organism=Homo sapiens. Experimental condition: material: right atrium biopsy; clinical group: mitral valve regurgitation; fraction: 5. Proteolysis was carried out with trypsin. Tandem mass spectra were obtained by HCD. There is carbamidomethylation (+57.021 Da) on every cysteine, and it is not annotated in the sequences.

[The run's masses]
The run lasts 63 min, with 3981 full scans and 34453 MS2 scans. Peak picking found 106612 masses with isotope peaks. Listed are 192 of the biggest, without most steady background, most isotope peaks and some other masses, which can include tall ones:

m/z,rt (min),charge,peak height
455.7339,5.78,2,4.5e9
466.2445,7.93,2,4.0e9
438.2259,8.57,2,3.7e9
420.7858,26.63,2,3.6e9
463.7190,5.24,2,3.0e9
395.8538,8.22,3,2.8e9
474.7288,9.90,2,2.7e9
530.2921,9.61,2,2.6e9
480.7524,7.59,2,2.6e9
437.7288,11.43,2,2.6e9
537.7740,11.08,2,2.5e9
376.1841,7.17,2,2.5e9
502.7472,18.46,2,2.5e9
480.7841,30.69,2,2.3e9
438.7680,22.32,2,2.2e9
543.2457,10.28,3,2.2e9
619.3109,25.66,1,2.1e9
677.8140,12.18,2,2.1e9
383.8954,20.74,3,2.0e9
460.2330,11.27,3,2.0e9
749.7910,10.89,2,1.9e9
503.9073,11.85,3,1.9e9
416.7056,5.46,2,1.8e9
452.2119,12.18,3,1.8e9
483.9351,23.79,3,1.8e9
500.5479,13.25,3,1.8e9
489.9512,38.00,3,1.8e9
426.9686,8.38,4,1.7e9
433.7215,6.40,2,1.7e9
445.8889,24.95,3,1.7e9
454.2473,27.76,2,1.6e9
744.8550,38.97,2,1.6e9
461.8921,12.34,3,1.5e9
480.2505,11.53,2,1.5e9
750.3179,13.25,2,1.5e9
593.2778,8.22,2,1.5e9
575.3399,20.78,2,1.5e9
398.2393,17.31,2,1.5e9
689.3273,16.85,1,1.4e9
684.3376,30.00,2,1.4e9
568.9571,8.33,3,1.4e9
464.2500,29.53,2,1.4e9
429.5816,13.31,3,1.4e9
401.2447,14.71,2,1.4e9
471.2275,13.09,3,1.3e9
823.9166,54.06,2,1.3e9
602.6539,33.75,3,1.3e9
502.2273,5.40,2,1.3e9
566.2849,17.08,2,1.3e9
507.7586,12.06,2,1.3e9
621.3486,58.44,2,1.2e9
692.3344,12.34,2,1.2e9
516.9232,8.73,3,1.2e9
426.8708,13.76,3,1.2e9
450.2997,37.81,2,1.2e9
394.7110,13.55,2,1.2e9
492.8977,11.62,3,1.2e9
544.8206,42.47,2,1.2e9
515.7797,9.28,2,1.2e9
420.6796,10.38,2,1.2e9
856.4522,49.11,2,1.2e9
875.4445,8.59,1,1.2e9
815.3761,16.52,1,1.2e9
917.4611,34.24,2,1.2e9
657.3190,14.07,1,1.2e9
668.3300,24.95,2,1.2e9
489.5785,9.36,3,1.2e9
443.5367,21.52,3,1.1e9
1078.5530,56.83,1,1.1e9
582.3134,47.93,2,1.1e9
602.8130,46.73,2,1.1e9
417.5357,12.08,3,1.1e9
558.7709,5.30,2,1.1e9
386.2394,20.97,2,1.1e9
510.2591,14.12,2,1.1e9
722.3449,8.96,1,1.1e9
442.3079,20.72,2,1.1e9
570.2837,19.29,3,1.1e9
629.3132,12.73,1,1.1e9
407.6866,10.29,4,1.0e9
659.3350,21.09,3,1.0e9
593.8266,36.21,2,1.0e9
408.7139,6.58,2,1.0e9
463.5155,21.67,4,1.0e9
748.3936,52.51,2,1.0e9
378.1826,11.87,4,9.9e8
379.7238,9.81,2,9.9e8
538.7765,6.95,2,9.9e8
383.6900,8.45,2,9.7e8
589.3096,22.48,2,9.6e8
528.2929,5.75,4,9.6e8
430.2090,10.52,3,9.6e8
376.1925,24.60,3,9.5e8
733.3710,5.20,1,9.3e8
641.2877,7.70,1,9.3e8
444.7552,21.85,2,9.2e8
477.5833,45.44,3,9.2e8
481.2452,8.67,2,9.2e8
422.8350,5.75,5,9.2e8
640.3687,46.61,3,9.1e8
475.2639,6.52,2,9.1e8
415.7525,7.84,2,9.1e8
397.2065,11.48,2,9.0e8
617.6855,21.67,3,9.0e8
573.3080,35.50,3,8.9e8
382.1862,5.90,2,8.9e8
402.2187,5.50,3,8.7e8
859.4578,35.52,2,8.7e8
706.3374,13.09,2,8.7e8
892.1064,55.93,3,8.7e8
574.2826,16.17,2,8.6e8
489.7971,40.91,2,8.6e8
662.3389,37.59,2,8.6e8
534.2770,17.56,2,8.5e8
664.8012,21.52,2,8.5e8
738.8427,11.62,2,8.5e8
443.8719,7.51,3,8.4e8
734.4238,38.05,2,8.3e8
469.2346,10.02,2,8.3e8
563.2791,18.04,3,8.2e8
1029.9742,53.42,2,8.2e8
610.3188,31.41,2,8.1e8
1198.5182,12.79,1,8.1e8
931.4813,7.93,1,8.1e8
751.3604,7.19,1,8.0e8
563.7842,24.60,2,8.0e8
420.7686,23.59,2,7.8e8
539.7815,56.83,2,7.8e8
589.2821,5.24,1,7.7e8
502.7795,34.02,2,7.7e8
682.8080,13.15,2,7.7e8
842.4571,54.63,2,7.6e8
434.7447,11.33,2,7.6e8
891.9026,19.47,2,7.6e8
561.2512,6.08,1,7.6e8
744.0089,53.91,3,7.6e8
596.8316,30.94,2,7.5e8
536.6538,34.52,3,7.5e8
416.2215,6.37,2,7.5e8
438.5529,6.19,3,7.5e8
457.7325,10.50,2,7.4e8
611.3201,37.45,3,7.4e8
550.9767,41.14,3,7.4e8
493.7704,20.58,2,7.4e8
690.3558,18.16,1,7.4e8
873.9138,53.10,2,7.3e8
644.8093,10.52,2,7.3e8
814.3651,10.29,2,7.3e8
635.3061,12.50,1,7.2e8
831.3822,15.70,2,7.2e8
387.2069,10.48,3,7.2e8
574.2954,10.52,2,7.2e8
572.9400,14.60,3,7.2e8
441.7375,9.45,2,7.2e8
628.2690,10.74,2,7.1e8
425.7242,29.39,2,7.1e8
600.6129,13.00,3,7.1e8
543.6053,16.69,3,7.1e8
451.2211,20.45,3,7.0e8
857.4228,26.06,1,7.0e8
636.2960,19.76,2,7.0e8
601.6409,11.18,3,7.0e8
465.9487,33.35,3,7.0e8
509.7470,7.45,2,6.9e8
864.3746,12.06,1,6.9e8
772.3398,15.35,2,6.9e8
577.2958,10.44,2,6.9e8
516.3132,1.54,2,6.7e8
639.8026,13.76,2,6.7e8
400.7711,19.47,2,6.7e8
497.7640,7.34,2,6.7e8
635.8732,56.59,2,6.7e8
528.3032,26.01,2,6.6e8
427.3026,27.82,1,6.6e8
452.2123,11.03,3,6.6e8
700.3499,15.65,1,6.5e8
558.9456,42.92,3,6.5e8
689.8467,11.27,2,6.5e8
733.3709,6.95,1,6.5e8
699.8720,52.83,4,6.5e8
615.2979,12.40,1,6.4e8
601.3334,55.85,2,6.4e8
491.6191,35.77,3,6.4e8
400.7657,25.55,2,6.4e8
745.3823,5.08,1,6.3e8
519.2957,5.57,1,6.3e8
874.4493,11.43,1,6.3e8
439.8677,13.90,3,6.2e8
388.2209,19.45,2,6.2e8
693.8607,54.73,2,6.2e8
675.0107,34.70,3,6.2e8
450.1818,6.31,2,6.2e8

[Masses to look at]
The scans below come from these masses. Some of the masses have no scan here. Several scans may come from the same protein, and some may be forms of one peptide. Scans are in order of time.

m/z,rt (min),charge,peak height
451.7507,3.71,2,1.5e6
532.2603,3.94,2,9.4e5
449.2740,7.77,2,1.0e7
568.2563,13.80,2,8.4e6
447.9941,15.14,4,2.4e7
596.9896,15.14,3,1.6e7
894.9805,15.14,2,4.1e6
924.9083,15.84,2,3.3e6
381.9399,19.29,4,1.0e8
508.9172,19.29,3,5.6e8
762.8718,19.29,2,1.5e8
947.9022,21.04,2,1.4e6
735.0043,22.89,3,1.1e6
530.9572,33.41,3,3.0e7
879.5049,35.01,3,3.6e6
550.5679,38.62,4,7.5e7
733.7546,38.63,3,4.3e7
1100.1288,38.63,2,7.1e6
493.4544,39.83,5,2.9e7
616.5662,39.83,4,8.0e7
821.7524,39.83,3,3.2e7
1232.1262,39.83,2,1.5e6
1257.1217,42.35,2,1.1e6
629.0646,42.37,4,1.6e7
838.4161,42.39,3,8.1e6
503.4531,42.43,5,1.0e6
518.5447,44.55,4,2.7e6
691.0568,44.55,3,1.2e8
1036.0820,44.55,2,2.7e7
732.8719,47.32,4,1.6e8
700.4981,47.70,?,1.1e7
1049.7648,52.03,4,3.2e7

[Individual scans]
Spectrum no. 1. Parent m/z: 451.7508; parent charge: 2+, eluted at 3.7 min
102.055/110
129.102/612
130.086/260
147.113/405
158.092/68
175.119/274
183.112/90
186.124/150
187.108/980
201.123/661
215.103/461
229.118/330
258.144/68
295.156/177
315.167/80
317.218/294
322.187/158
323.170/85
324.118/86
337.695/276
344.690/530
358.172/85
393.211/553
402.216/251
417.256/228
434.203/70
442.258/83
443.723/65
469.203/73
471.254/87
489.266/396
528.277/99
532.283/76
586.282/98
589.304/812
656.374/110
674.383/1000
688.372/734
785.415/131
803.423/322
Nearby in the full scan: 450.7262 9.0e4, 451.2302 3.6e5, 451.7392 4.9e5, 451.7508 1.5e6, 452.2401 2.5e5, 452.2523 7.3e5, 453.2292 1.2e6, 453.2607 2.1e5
What each peak is: 674.383 = y7 | 201.123 = a2 | 129.102 = y1-H2O | 393.211 = y8-H2O++ | 147.113 = y1 | 489.266 = y5 | 229.118 = b2 | 803.423 = y8 | 317.218 = y3 | 337.695 = y7++ | 130.086 = y1-NH3 | 402.216 = y8++ | 186.124 = int(GK) | 785.415 = y8-H2O | 102.055 = immonium E | 586.282 = b6 | 471.254 = b5 | 358.172 = int(GKGN(+0.98)) | 315.167 = int(EGK) | 258.144 = a3
Putative IDs:
  VEGKGN(+0.98)GIK (0.98)
From: Eukaryotic translation initiation factor 5 (EIF5, P55010)

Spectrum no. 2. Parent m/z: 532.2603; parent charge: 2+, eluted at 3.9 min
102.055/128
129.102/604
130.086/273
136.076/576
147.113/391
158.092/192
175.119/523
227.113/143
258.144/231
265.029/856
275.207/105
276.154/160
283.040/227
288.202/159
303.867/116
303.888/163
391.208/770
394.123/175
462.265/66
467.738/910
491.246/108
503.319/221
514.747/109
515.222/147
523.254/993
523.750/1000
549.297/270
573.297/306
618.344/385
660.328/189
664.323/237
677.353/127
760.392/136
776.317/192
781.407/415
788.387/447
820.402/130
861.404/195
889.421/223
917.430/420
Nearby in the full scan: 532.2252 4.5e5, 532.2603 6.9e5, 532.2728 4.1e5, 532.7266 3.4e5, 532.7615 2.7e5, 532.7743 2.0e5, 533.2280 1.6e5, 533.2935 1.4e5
What each peak is: 523.750 = precursor-NH3++ | 523.254 = precursor-H2O++ | 467.738 = y8++ | 175.119 = y1 | 917.430 = y8-NH3 | 549.297 = y5 | 664.323 = y6 | 158.092 = y1-NH3 | 776.317 = b7 | 288.202 = y2 | 515.222 = b4 | 102.055 = a1 | 462.265 = y4
Putative IDs:
  ENRDSSSLR (0.99)
From: Protein phosphatase 1 regulatory subunit 12A (PPP1R12A, O14974)
Probable second peptide in the scan: SRLSESQEK [z=2] - 147.113 = y1 | 276.154 = y2 | 491.246 = y4 | 573.297 = b5 | 660.328 = b6 | 788.387 = b7 | 820.402 = y7

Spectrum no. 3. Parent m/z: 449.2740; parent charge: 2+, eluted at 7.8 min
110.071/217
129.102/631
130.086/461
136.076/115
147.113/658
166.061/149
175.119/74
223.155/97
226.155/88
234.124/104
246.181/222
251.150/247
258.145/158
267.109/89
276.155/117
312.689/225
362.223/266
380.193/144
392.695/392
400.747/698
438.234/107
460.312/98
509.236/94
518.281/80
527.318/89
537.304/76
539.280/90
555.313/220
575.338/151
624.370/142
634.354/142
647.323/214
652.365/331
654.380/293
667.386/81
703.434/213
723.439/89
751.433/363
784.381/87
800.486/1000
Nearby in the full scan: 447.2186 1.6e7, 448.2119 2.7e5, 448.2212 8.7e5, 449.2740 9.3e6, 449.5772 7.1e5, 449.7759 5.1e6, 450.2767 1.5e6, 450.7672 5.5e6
What each peak is: 800.486 = y7 | 400.747 = y7++ | 147.113 = y1 | 129.102 = y1-H2O | 130.086 = y1-NH3 | 751.433 = b7 | 652.365 = b6 | 654.380 = int(PKDTIV) | 246.181 = y2 | 555.313 = int(PKDTI) | 703.434 = y6 | 575.338 = y5 | 634.354 = b6-H2O | 624.370 = a6 | 438.234 = b4 | 460.312 = y4 | 539.280 = b5 | 723.439 = a7 | 226.155 = int(PK)
Putative IDs:
  PPKDTIVK (0.99)
From: NADH dehydrogenase [ubiquinone] iron-sulfur protein 2, mitochondrial (NDUFS2, O75306)

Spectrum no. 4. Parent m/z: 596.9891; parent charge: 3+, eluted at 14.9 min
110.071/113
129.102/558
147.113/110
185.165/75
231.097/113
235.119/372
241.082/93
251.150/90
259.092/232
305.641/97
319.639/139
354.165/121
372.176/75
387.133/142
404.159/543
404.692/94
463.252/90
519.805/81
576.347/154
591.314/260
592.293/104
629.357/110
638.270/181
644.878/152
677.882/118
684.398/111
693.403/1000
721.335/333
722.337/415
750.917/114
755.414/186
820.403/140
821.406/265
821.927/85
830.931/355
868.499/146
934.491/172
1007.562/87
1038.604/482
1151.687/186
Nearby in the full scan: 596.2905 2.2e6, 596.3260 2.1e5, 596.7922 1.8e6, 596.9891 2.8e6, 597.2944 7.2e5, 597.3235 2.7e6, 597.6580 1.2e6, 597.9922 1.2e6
What each peak is: 693.403 = y12++ | 129.102 = y1-H2O | 404.159 = b3 | 1038.604 = y9 | 235.119 = int(PH) | 830.931 = y14++ | 591.314 = precursor-NH3+++ | 1151.687 = y10 | 755.414 = y6 | 638.270 = b5 | 576.347 = y10++ | 644.878 = y11++ | 868.499 = y7 | 387.133 = b3-NH3 | 319.639 = b5++ | 750.917 = y13++ | 110.071 = immonium H | 231.097 = int(TE) | 684.398 = y12-H2O++ | 147.113 = y1 | 404.692 = b7++ | 251.150 = int(HI) | 821.927 = b14++ | 519.805 = y9++
Putative IDs:
  KCDPHIGLLHR(+28.03)GTEK (0.85)
  another sequence or form (0.15)
From: NADH dehydrogenase [ubiquinone] iron-sulfur protein 2, mitochondrial (NDUFS2, O75306)

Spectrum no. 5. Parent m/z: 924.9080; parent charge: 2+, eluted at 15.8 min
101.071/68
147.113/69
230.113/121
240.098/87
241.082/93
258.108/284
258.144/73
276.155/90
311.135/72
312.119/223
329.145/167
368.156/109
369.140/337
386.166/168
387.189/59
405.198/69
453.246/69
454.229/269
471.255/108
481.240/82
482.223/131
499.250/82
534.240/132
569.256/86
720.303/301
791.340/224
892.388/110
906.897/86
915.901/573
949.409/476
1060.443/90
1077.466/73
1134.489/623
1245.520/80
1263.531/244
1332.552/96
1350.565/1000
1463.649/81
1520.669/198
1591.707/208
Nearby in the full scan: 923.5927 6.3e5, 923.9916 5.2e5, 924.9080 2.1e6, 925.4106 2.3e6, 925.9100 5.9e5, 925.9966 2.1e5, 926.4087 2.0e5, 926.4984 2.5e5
What each peak is: 1350.565 = y13 | 1134.489 = y11 | 915.901 = precursor-H2O++ | 949.409 = y9 | 369.140 = b4-NH3 | 720.303 = y6 | 258.108 = b2 | 1263.531 = y12 | 791.340 = y7 | 312.119 = b3-NH3 | 1591.707 = y16 | 1520.669 = y15 | 386.166 = b4 | 329.145 = b3 | 534.240 = y4 | 482.223 = b5-NH3 | 230.113 = a2 | 892.388 = y8 | 368.156 = b4-H2O | 471.255 = a5 | 1332.552 = y13-H2O | 241.082 = b2-NH3 | 276.155 = y2 | 1060.443 = y10-NH3 | 240.098 = b2-H2O | 569.256 = b6-NH3 | 499.250 = b5 | 481.240 = b5-H2O | 1463.649 = y14 | 1245.520 = y12-H2O | 1077.466 = y10 | 258.144 = y2-H2O | 311.135 = b3-H2O | 405.198 = y3 | 147.113 = y1 | 101.071 = a1 | 387.189 = y3-H2O
Putative IDs:
  QEAGISEGQGTAGEEEEK (0.99)
From: Density-regulated protein (DENR, O43583)

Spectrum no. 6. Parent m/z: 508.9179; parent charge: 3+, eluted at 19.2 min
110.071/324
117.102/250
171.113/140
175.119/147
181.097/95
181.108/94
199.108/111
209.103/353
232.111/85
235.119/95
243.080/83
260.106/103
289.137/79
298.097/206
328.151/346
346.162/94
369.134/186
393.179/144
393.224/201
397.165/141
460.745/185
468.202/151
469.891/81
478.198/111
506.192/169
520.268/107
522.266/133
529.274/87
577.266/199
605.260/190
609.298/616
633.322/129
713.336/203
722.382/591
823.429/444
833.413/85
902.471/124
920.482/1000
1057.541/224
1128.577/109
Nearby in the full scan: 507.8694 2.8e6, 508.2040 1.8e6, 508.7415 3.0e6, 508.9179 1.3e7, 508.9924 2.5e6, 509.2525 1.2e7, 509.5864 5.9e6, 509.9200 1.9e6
What each peak is: 920.482 = y8 | 609.298 = y5 | 722.382 = y6 | 823.429 = y7 | 209.103 = int(HA) | 110.071 = immonium H | 1057.541 = y9 | 298.097 = int(CH) | 713.336 = y12++ | 393.224 = y3 | 577.266 = a5 | 605.260 = b5 | 369.134 = int(CHA) | 460.745 = y8++ | 506.192 = int(CHAH) | 468.202 = b4 | 175.119 = y1 | 393.179 = b7-H2O++ | 397.165 = b3 | 171.113 = int(PT-CO) | 522.266 = y4 | 633.322 = y11++ | 902.471 = y8-H2O | 199.108 = int(PT) | 1128.577 = y10 | 520.268 = y9-H2O++ | 260.106 = b2 | 181.097 = int(PT-H2O) | 235.119 = int(HP) | 346.162 = int(HAH) | 181.108 = int(HA-CO) | 529.274 = y9++ | 232.111 = a2
Putative IDs:
  VCHAHPTLSEAFR (0.99)
From: Dihydrolipoyl dehydrogenase, mitochondrial (DLD, P09622)

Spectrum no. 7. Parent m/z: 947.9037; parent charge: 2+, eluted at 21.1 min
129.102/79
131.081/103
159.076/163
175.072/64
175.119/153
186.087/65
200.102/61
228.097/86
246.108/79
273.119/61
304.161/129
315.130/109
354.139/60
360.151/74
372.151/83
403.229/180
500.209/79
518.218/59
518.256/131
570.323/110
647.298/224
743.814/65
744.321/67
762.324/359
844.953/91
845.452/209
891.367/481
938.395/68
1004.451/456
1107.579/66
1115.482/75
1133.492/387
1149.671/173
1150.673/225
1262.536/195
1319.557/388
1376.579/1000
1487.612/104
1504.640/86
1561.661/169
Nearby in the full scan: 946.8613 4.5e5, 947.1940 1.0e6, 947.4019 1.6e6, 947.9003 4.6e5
What each peak is: 1376.579 = y12 | 891.367 = y7 | 1004.451 = y8 | 1319.557 = y11 | 1133.492 = y9 | 762.324 = y6 | 647.298 = y5 | 1262.536 = y10 | 403.229 = y3 | 1561.661 = y14 | 159.076 = b2 | 175.119 = y1 | 518.256 = y4 | 304.161 = y2 | 315.130 = b4-H2O | 1487.612 = y13-NH3 | 131.081 = a2 | 1504.640 = y13 | 228.097 = b3-H2O | 372.151 = b5-H2O | 246.108 = b3 | 500.209 = b6-H2O | 1115.482 = y9-H2O | 360.151 = int(SSGQ) | 938.395 = precursor-H2O++ | 744.321 = y6-H2O | 186.087 = int(GQ) | 743.814 = y13-H2O++ | 175.072 = int(SS) | 273.119 = int(SGQ) | 518.218 = b6
Putative IDs:
  SASSGQGGEELEDEDVER at M+1 (0.99)
From: Serine/threonine/tyrosine-interacting-like protein 2 (STYXL2, Q5VZP5)

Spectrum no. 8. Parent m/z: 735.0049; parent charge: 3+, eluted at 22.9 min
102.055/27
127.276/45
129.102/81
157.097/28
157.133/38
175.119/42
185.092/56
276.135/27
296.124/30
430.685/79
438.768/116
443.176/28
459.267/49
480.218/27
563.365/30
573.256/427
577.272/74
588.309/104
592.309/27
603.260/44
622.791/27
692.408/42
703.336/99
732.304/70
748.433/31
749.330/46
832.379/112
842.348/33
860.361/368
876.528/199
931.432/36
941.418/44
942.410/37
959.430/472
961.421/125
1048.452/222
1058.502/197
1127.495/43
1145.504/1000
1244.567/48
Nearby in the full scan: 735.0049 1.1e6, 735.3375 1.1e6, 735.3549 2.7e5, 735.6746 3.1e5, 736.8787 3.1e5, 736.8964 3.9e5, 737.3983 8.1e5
What each peak is: 1145.504 = y10 | 959.430 = b8 | 573.256 = y10++ | 860.361 = b7 | 1048.452 = y9 | 1058.502 = b9 | 961.421 = y8 | 832.379 = y7 | 588.309 = y5 | 703.336 = y6 | 430.685 = b7++ | 732.304 = b6 | 185.092 = int(PS) | 459.267 = y4 | 1244.567 = y11 | 941.418 = b8-H2O | 603.260 = b5 | 1127.495 = y10-H2O | 175.119 = y1 | 942.410 = b8-NH3 | 931.432 = a8 | 842.348 = b7-H2O | 157.097 = int(PS-CO) | 443.176 = int(PSEE) | 102.055 = immonium E | 622.791 = y11++ | 480.218 = b8++
Putative IDs:
  KDTEEEQVVPSEEDEANVR (0.99)
From: Serine/threonine/tyrosine-interacting-like protein 2 (STYXL2, Q5VZP5)

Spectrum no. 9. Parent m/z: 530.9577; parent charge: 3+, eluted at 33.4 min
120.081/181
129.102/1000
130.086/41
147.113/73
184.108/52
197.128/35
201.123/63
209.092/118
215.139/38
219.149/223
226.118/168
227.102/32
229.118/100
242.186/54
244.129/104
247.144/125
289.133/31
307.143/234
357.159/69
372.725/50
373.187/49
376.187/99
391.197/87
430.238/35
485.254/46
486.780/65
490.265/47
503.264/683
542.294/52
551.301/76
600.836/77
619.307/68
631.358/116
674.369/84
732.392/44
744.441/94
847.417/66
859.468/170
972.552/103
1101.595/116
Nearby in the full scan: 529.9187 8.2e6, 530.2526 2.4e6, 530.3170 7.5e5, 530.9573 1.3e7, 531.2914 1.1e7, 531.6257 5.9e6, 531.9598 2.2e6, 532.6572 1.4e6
What each peak is: 503.264 = y4 | 120.081 = immonium F | 859.468 = y7 | 631.358 = y5 | 1101.595 = y9 | 972.552 = y8 | 229.118 = int(ID) | 744.441 = y6 | 551.301 = y9++ | 619.307 = b6 | 847.417 = b8 | 486.780 = y8++ | 201.123 = int(ID-CO) | 242.186 = int(LK) | 542.294 = y9-H2O++ | 372.725 = y6++ | 490.265 = b5 | 485.254 = y4-H2O | 732.392 = b7 | 430.238 = y7++
Putative IDs:
  GLATFEIDLKEAQR (0.80)
  another sequence or form (0.20)
From: Density-regulated protein (DENR, O43583), if the peptide is right

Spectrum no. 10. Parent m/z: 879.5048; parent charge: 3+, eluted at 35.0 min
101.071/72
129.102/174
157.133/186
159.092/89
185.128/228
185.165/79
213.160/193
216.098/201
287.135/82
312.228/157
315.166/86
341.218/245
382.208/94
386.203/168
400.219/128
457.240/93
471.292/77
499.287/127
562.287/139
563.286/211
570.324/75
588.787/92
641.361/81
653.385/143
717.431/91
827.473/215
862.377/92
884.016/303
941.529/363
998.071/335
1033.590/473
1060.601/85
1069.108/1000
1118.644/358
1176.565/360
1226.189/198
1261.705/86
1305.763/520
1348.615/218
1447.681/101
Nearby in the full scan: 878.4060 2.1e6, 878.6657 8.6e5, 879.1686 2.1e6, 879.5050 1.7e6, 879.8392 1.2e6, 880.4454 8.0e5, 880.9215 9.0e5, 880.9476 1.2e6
What each peak is: 1069.108 = y20++ | 1305.763 = y12 | 1033.590 = y19++ | 941.529 = y17++ | 1118.644 = y21++ | 998.071 = y18++ | 884.016 = y16++ | 341.218 = y3 | 185.128 = b2 | 827.473 = y15++ | 216.098 = int(SQ) | 1226.189 = y23++ | 157.133 = a2 | 129.102 = y1-H2O | 386.203 = int(ASQV) | 653.385 = y12++ | 400.219 = b4 | 499.287 = b5 | 382.208 = b4-H2O | 717.431 = y13++ | 315.166 = int(SQV) | 1261.705 = y24++ | 1060.601 = y20-NH3++ | 287.135 = int(ASQ) | 641.361 = b7 | 471.292 = a5 | 570.324 = b6 | 101.071 = immonium Q
Putative IDs:
  IASQVAALDLGYKPGVEAIRKNPPK at M+1 (0.99)
From: NADH-ubiquinone oxidoreductase 75 kDa subunit, mitochondrial (NDUFS1, P28331)

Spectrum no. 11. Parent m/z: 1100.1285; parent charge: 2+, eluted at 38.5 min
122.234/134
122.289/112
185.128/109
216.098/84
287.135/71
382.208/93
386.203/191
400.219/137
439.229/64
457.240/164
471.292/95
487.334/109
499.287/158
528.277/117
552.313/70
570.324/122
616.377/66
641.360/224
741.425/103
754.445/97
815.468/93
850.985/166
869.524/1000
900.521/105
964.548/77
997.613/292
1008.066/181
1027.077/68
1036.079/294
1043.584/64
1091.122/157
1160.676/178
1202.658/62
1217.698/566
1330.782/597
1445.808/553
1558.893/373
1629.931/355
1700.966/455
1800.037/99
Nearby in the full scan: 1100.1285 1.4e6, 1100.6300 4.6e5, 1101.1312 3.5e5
What each peak is: 869.524 = y8 | 1330.782 = y12 | 1217.698 = y11 | 1445.808 = y13 | 1700.966 = y16 | 1558.893 = y14 | 1629.931 = y15 | 997.613 = y9 | 641.360 = b7 | 386.203 = int(ASQV) | 1008.066 = y19++ | 1160.676 = y10 | 850.985 = y16++ | 499.287 = b5 | 1091.122 = precursor-H2O++ | 400.219 = b4 | 570.324 = b6 | 487.334 = y4 | 185.128 = b2 | 900.521 = y17++ | 1800.037 = y17 | 754.445 = b8 | 471.292 = a5 | 815.468 = y15++ | 382.208 = b4-H2O | 216.098 = int(SQ) | 964.548 = y18++ | 287.135 = int(ASQ) | 552.313 = b6-H2O | 1027.077 = b20++ | 616.377 = y5 | 1043.584 = y20++
Putative IDs:
  IASQVAALDLGYKPGVEAIRK (0.99)
From: NADH-ubiquinone oxidoreductase 75 kDa subunit, mitochondrial (NDUFS1, P28331)

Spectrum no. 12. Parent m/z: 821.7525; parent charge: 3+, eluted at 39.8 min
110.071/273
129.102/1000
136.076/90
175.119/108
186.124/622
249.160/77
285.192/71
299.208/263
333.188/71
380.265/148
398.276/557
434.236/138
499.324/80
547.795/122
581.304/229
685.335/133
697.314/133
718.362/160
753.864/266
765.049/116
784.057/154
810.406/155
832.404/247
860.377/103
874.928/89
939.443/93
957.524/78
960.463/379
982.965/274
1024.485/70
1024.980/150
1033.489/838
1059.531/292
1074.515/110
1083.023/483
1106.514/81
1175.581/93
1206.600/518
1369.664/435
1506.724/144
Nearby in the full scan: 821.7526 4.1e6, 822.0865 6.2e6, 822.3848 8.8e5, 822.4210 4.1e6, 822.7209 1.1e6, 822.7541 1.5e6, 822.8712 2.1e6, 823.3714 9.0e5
What each peak is: 1033.489 = y17++ | 186.124 = int(GK) | 398.276 = b4 | 1206.600 = y10 | 1083.023 = y18++ | 1369.664 = y11 | 960.463 = y8 | 1059.531 = y9 | 982.965 = y16++ | 110.071 = immonium H | 753.864 = y12++ | 299.208 = b3 | 832.404 = y7 | 581.304 = y5 | 718.362 = y6 | 810.406 = y13++ | 784.057 = y20+++ | 1024.980 = y17-NH3++ | 380.265 = b4-H2O | 1506.724 = y12 | 434.236 = y4 | 685.335 = y11++ | 547.795 = b10++ | 765.049 = y19+++ | 1074.515 = y18-NH3++ | 175.119 = y1 | 939.443 = y15++ | 1175.581 = y20++ | 136.076 = immonium Y | 874.928 = y14++ | 499.324 = b5 | 957.524 = b9 | 333.188 = y3 | 285.192 = int(GKV) | 1024.485 = y17-H2O++
Putative IDs:
  IGKVTSEELHYFVQNHFTSAR (0.99)
From: Cytochrome b-c1 complex subunit 2, mitochondrial (UQCRC2, P22695)

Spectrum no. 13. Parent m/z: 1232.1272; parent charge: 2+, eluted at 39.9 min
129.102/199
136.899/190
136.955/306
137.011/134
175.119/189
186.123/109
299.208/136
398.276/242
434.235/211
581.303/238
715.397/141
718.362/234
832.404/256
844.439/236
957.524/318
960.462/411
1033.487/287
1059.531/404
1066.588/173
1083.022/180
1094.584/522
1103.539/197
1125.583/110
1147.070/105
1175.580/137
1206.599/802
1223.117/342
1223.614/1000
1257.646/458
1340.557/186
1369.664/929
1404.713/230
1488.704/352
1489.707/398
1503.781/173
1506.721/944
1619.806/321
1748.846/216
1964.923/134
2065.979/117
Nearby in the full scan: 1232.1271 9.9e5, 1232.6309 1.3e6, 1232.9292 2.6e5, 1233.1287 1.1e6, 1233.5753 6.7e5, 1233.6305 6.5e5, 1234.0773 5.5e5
The same neutral mass as scan 12, at another charge and at about the same time. The peaks in common include that scan's y8, y9, y10, y11, y12, y17++, y18++ and y20++.
What each peak is: 1223.614 = precursor-NH3++ | 1506.721 = y12 | 1369.664 = y11 | 1206.599 = y10 | 1094.584 = b10 | 1257.646 = b11 | 960.462 = y8 | 1059.531 = y9 | 1489.707 = y12-NH3 | 1488.704 = y12-H2O | 1223.117 = precursor-H2O++ | 1619.806 = y13 | 957.524 = b9 | 1033.487 = y17++ | 832.404 = y7 | 398.276 = b4 | 581.303 = y5 | 844.439 = b8 | 718.362 = y6 | 1404.713 = b12 | 1748.846 = y14 | 434.235 = y4 | 175.119 = y1 | 1083.022 = y18++ | 1066.588 = a10 | 1503.781 = b13 | 715.397 = b7 | 1175.580 = y20++ | 299.208 = b3 | 1964.923 = y16 | 2065.979 = y17 | 186.123 = int(GK) | 1147.070 = y19++
Putative IDs:
  IGKVTSEELHYFVQNHFTSAR (0.99)
From: Cytochrome b-c1 complex subunit 2, mitochondrial (UQCRC2, P22695)

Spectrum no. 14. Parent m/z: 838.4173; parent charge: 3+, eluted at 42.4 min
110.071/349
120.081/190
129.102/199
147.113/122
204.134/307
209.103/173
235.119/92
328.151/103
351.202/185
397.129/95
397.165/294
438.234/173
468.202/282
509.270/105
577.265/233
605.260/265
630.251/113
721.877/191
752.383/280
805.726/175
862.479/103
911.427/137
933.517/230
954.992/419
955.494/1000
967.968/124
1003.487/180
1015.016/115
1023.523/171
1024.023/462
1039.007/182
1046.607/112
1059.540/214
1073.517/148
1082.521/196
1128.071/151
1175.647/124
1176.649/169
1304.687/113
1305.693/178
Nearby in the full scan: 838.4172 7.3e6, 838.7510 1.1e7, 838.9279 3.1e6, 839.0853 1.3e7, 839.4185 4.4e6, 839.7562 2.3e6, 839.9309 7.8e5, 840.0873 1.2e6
Relative to scan 6, this peptide measures about 988.50 Da heavier. Recurring here: scan 6's b3, b4 and b5. Shifted by that mass, divided by the ion's charge: scan 6's y8++ to 954.992 (y18++ here), y9++ to 1023.523 (y19++ here).
What each peak is: 954.992 = y18++ | 110.071 = immonium H | 204.134 = y2 | 397.165 = b3 | 468.202 = b4 | 605.260 = b5 | 577.265 = a5 | 129.102 = y1-H2O | 120.081 = immonium F | 351.202 = y3 | 438.234 = y4 | 1023.523 = y19++ | 1073.517 = b20-NH3++ | 147.113 = y1 | 1015.016 = y19-NH3++ | 509.270 = y5
Putative IDs:
  VCHAHPTLSEAFREANLAASFGK (0.90)
From: Dihydrolipoyl dehydrogenase, mitochondrial (DLD, P09622)

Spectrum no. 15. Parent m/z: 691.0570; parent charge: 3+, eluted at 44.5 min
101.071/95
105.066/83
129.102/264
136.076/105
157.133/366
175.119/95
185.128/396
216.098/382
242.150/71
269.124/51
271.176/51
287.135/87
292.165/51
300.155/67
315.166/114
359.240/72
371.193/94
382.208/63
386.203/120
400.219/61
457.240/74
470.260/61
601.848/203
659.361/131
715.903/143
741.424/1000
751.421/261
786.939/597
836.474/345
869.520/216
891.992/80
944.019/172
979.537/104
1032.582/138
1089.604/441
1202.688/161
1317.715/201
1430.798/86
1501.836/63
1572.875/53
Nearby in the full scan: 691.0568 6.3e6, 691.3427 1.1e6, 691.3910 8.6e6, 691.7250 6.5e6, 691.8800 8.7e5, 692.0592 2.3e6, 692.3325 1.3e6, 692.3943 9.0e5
Against scan 11, this peptide measures about 128.09 Da lighter. The peaks in common include scan 11's b2 and b4. Moved by the same mass: that scan's y4 to 359.240 (y3 here), y8 to 741.424 (y7 here), y9 to 869.520 (y8 here), y10 to 1032.582 (y9 here), y11 to 1089.604 (y10 here).
What each peak is: 741.424 = y7 | 786.939 = y15++ | 1089.604 = y10 | 185.128 = b2 | 216.098 = int(SQ) | 157.133 = a2 | 836.474 = y16++ | 751.421 = y14++ | 869.520 = y8 | 601.848 = y11++ | 1317.715 = y12 | 944.019 = y18++ | 1202.688 = y11 | 715.903 = y13++ | 1032.582 = y9 | 659.361 = y12++ | 386.203 = int(ASQV) | 315.166 = int(SQV) | 136.076 = immonium Y | 979.537 = y19++ | 101.071 = immonium Q | 175.119 = y1 | 371.193 = int(AALD) | 287.135 = int(ASQ) | 1430.798 = y13 | 891.992 = y17-NH3++ | 359.240 = y3 | 242.150 = int(VAA) | 300.155 = int(ALD) | 382.208 = b4-H2O | 1501.836 = y14 | 400.219 = b4 | 1572.875 = y15 | 269.124 = int(ASQ-H2O) | 271.176 = y2-NH3 | 292.165 = int(YK)
Putative IDs:
  IASQVAALDLGYKPGVEAIR (0.99)
From: NADH-ubiquinone oxidoreductase 75 kDa subunit, mitochondrial (NDUFS1, P28331)

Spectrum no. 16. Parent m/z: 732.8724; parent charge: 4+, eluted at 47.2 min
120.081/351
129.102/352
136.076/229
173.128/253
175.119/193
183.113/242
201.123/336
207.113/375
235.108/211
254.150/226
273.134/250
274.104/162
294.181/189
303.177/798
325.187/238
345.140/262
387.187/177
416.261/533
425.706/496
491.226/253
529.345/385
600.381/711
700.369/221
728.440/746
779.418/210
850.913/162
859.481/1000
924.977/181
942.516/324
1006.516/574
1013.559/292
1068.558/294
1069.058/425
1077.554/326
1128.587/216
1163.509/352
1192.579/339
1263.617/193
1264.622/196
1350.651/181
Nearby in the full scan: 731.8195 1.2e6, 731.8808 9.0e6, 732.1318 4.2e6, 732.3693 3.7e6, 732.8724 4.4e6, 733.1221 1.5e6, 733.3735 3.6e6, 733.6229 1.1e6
What each peak is: 425.706 = b8++ | 129.102 = y1-H2O | 120.081 = immonium F | 1192.579 = y21-H2O++ | 1013.559 = y8 | 491.226 = b9++ | 136.076 = immonium Y | 779.418 = y13++ | 294.181 = y2 | 924.977 = y16++
Putative IDs:
  KPDVSHGEMVSGFGPIYNYKDTIVFK (0.60)
  another sequence or form (0.40)
From: C4b-binding protein alpha chain (C4BPA, P04003), if the peptide is right
Probable second peptide in the scan: ISADAMM(+15.99)QALLGAR [z=2] - 175.119 = y1 | 201.123 = b2 | 303.177 = y3 | 387.187 = b4 | 416.261 = y4 | 529.345 = y5 | 600.381 = y6 | 728.440 = y7 | 1006.516 = y9 | 1077.554 = y10 | 1263.617 = y12 | 1350.651 = y13

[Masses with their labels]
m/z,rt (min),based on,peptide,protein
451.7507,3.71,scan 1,VEGKGN(+0.98)GIK,EIF5
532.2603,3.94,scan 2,ENRDSSSLR,PPP1R12A
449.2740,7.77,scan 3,PPKDTIVK,NDUFS2
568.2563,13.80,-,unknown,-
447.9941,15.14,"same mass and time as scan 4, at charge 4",KCDPHIGLLHR(+28.03)GTEK,NDUFS2
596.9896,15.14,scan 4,KCDPHIGLLHR(+28.03)GTEK,NDUFS2
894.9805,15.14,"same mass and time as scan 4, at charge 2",KCDPHIGLLHR(+28.03)GTEK,NDUFS2
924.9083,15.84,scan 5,QEAGISEGQGTAGEEEEK,DENR
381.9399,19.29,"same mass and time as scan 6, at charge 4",VCHAHPTLSEAFR,DLD
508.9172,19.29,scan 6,VCHAHPTLSEAFR,DLD
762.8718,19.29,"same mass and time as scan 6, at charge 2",VCHAHPTLSEAFR,DLD
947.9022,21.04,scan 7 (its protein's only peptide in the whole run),SASSGQGGEELEDEDVER at M+1,STYXL2 (rests on one peptide)
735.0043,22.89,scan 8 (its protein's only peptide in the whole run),KDTEEEQVVPSEEDEANVR,STYXL2 (rests on one peptide)
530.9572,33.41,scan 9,GLATFEIDLKEAQR (uncertain),"DENR, if the peptide is right"
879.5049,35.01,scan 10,IASQVAALDLGYKPGVEAIRKNPPK at M+1,NDUFS1
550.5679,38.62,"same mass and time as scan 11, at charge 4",IASQVAALDLGYKPGVEAIRK,NDUFS1
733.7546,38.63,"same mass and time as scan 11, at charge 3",IASQVAALDLGYKPGVEAIRK,NDUFS1
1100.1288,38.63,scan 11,IASQVAALDLGYKPGVEAIRK,NDUFS1
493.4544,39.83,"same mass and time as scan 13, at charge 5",IGKVTSEELHYFVQNHFTSAR,UQCRC2
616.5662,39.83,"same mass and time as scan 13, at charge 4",IGKVTSEELHYFVQNHFTSAR,UQCRC2
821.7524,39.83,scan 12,IGKVTSEELHYFVQNHFTSAR,UQCRC2
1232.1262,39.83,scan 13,IGKVTSEELHYFVQNHFTSAR,UQCRC2
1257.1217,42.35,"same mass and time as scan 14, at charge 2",VCHAHPTLSEAFREANLAASFGK,DLD
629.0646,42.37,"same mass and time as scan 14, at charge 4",VCHAHPTLSEAFREANLAASFGK,DLD
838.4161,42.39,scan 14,VCHAHPTLSEAFREANLAASFGK,DLD
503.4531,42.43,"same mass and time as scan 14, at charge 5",VCHAHPTLSEAFREANLAASFGK,DLD
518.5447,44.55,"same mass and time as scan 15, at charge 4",IASQVAALDLGYKPGVEAIR,NDUFS1
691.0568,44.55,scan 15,IASQVAALDLGYKPGVEAIR,NDUFS1
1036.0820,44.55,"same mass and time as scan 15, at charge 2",IASQVAALDLGYKPGVEAIR,NDUFS1
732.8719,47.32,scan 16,KPDVSHGEMVSGFGPIYNYKDTIVFK (uncertain),"C4BPA, if the peptide is right"
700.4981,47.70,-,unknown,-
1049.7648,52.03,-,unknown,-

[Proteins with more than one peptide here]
- Scans 3 and 4: 2 peptides of NADH dehydrogenase [ubiquinone] iron-sulfur protein 2, mitochondrial (NDUFS2, O75306). These scans cover residues 71-78 and 108-122 of its 463 residues.
- Scans 6 and 14: 2 peptides of Dihydrolipoyl dehydrogenase, mitochondrial (DLD, P09622). These scans cover residues 483-505 of its 509 residues.
- Scans 7 and 8: 2 peptides of Serine/threonine/tyrosine-interacting-like protein 2 (STYXL2, Q5VZP5). These scans cover residues 5-23 and 374-391 of its 1158 residues.
- Scans 10, 11 and 15: 3 peptides of NADH-ubiquinone oxidoreductase 75 kDa subunit, mitochondrial (NDUFS1, P28331). These scans cover residues 519-543 of its 727 residues.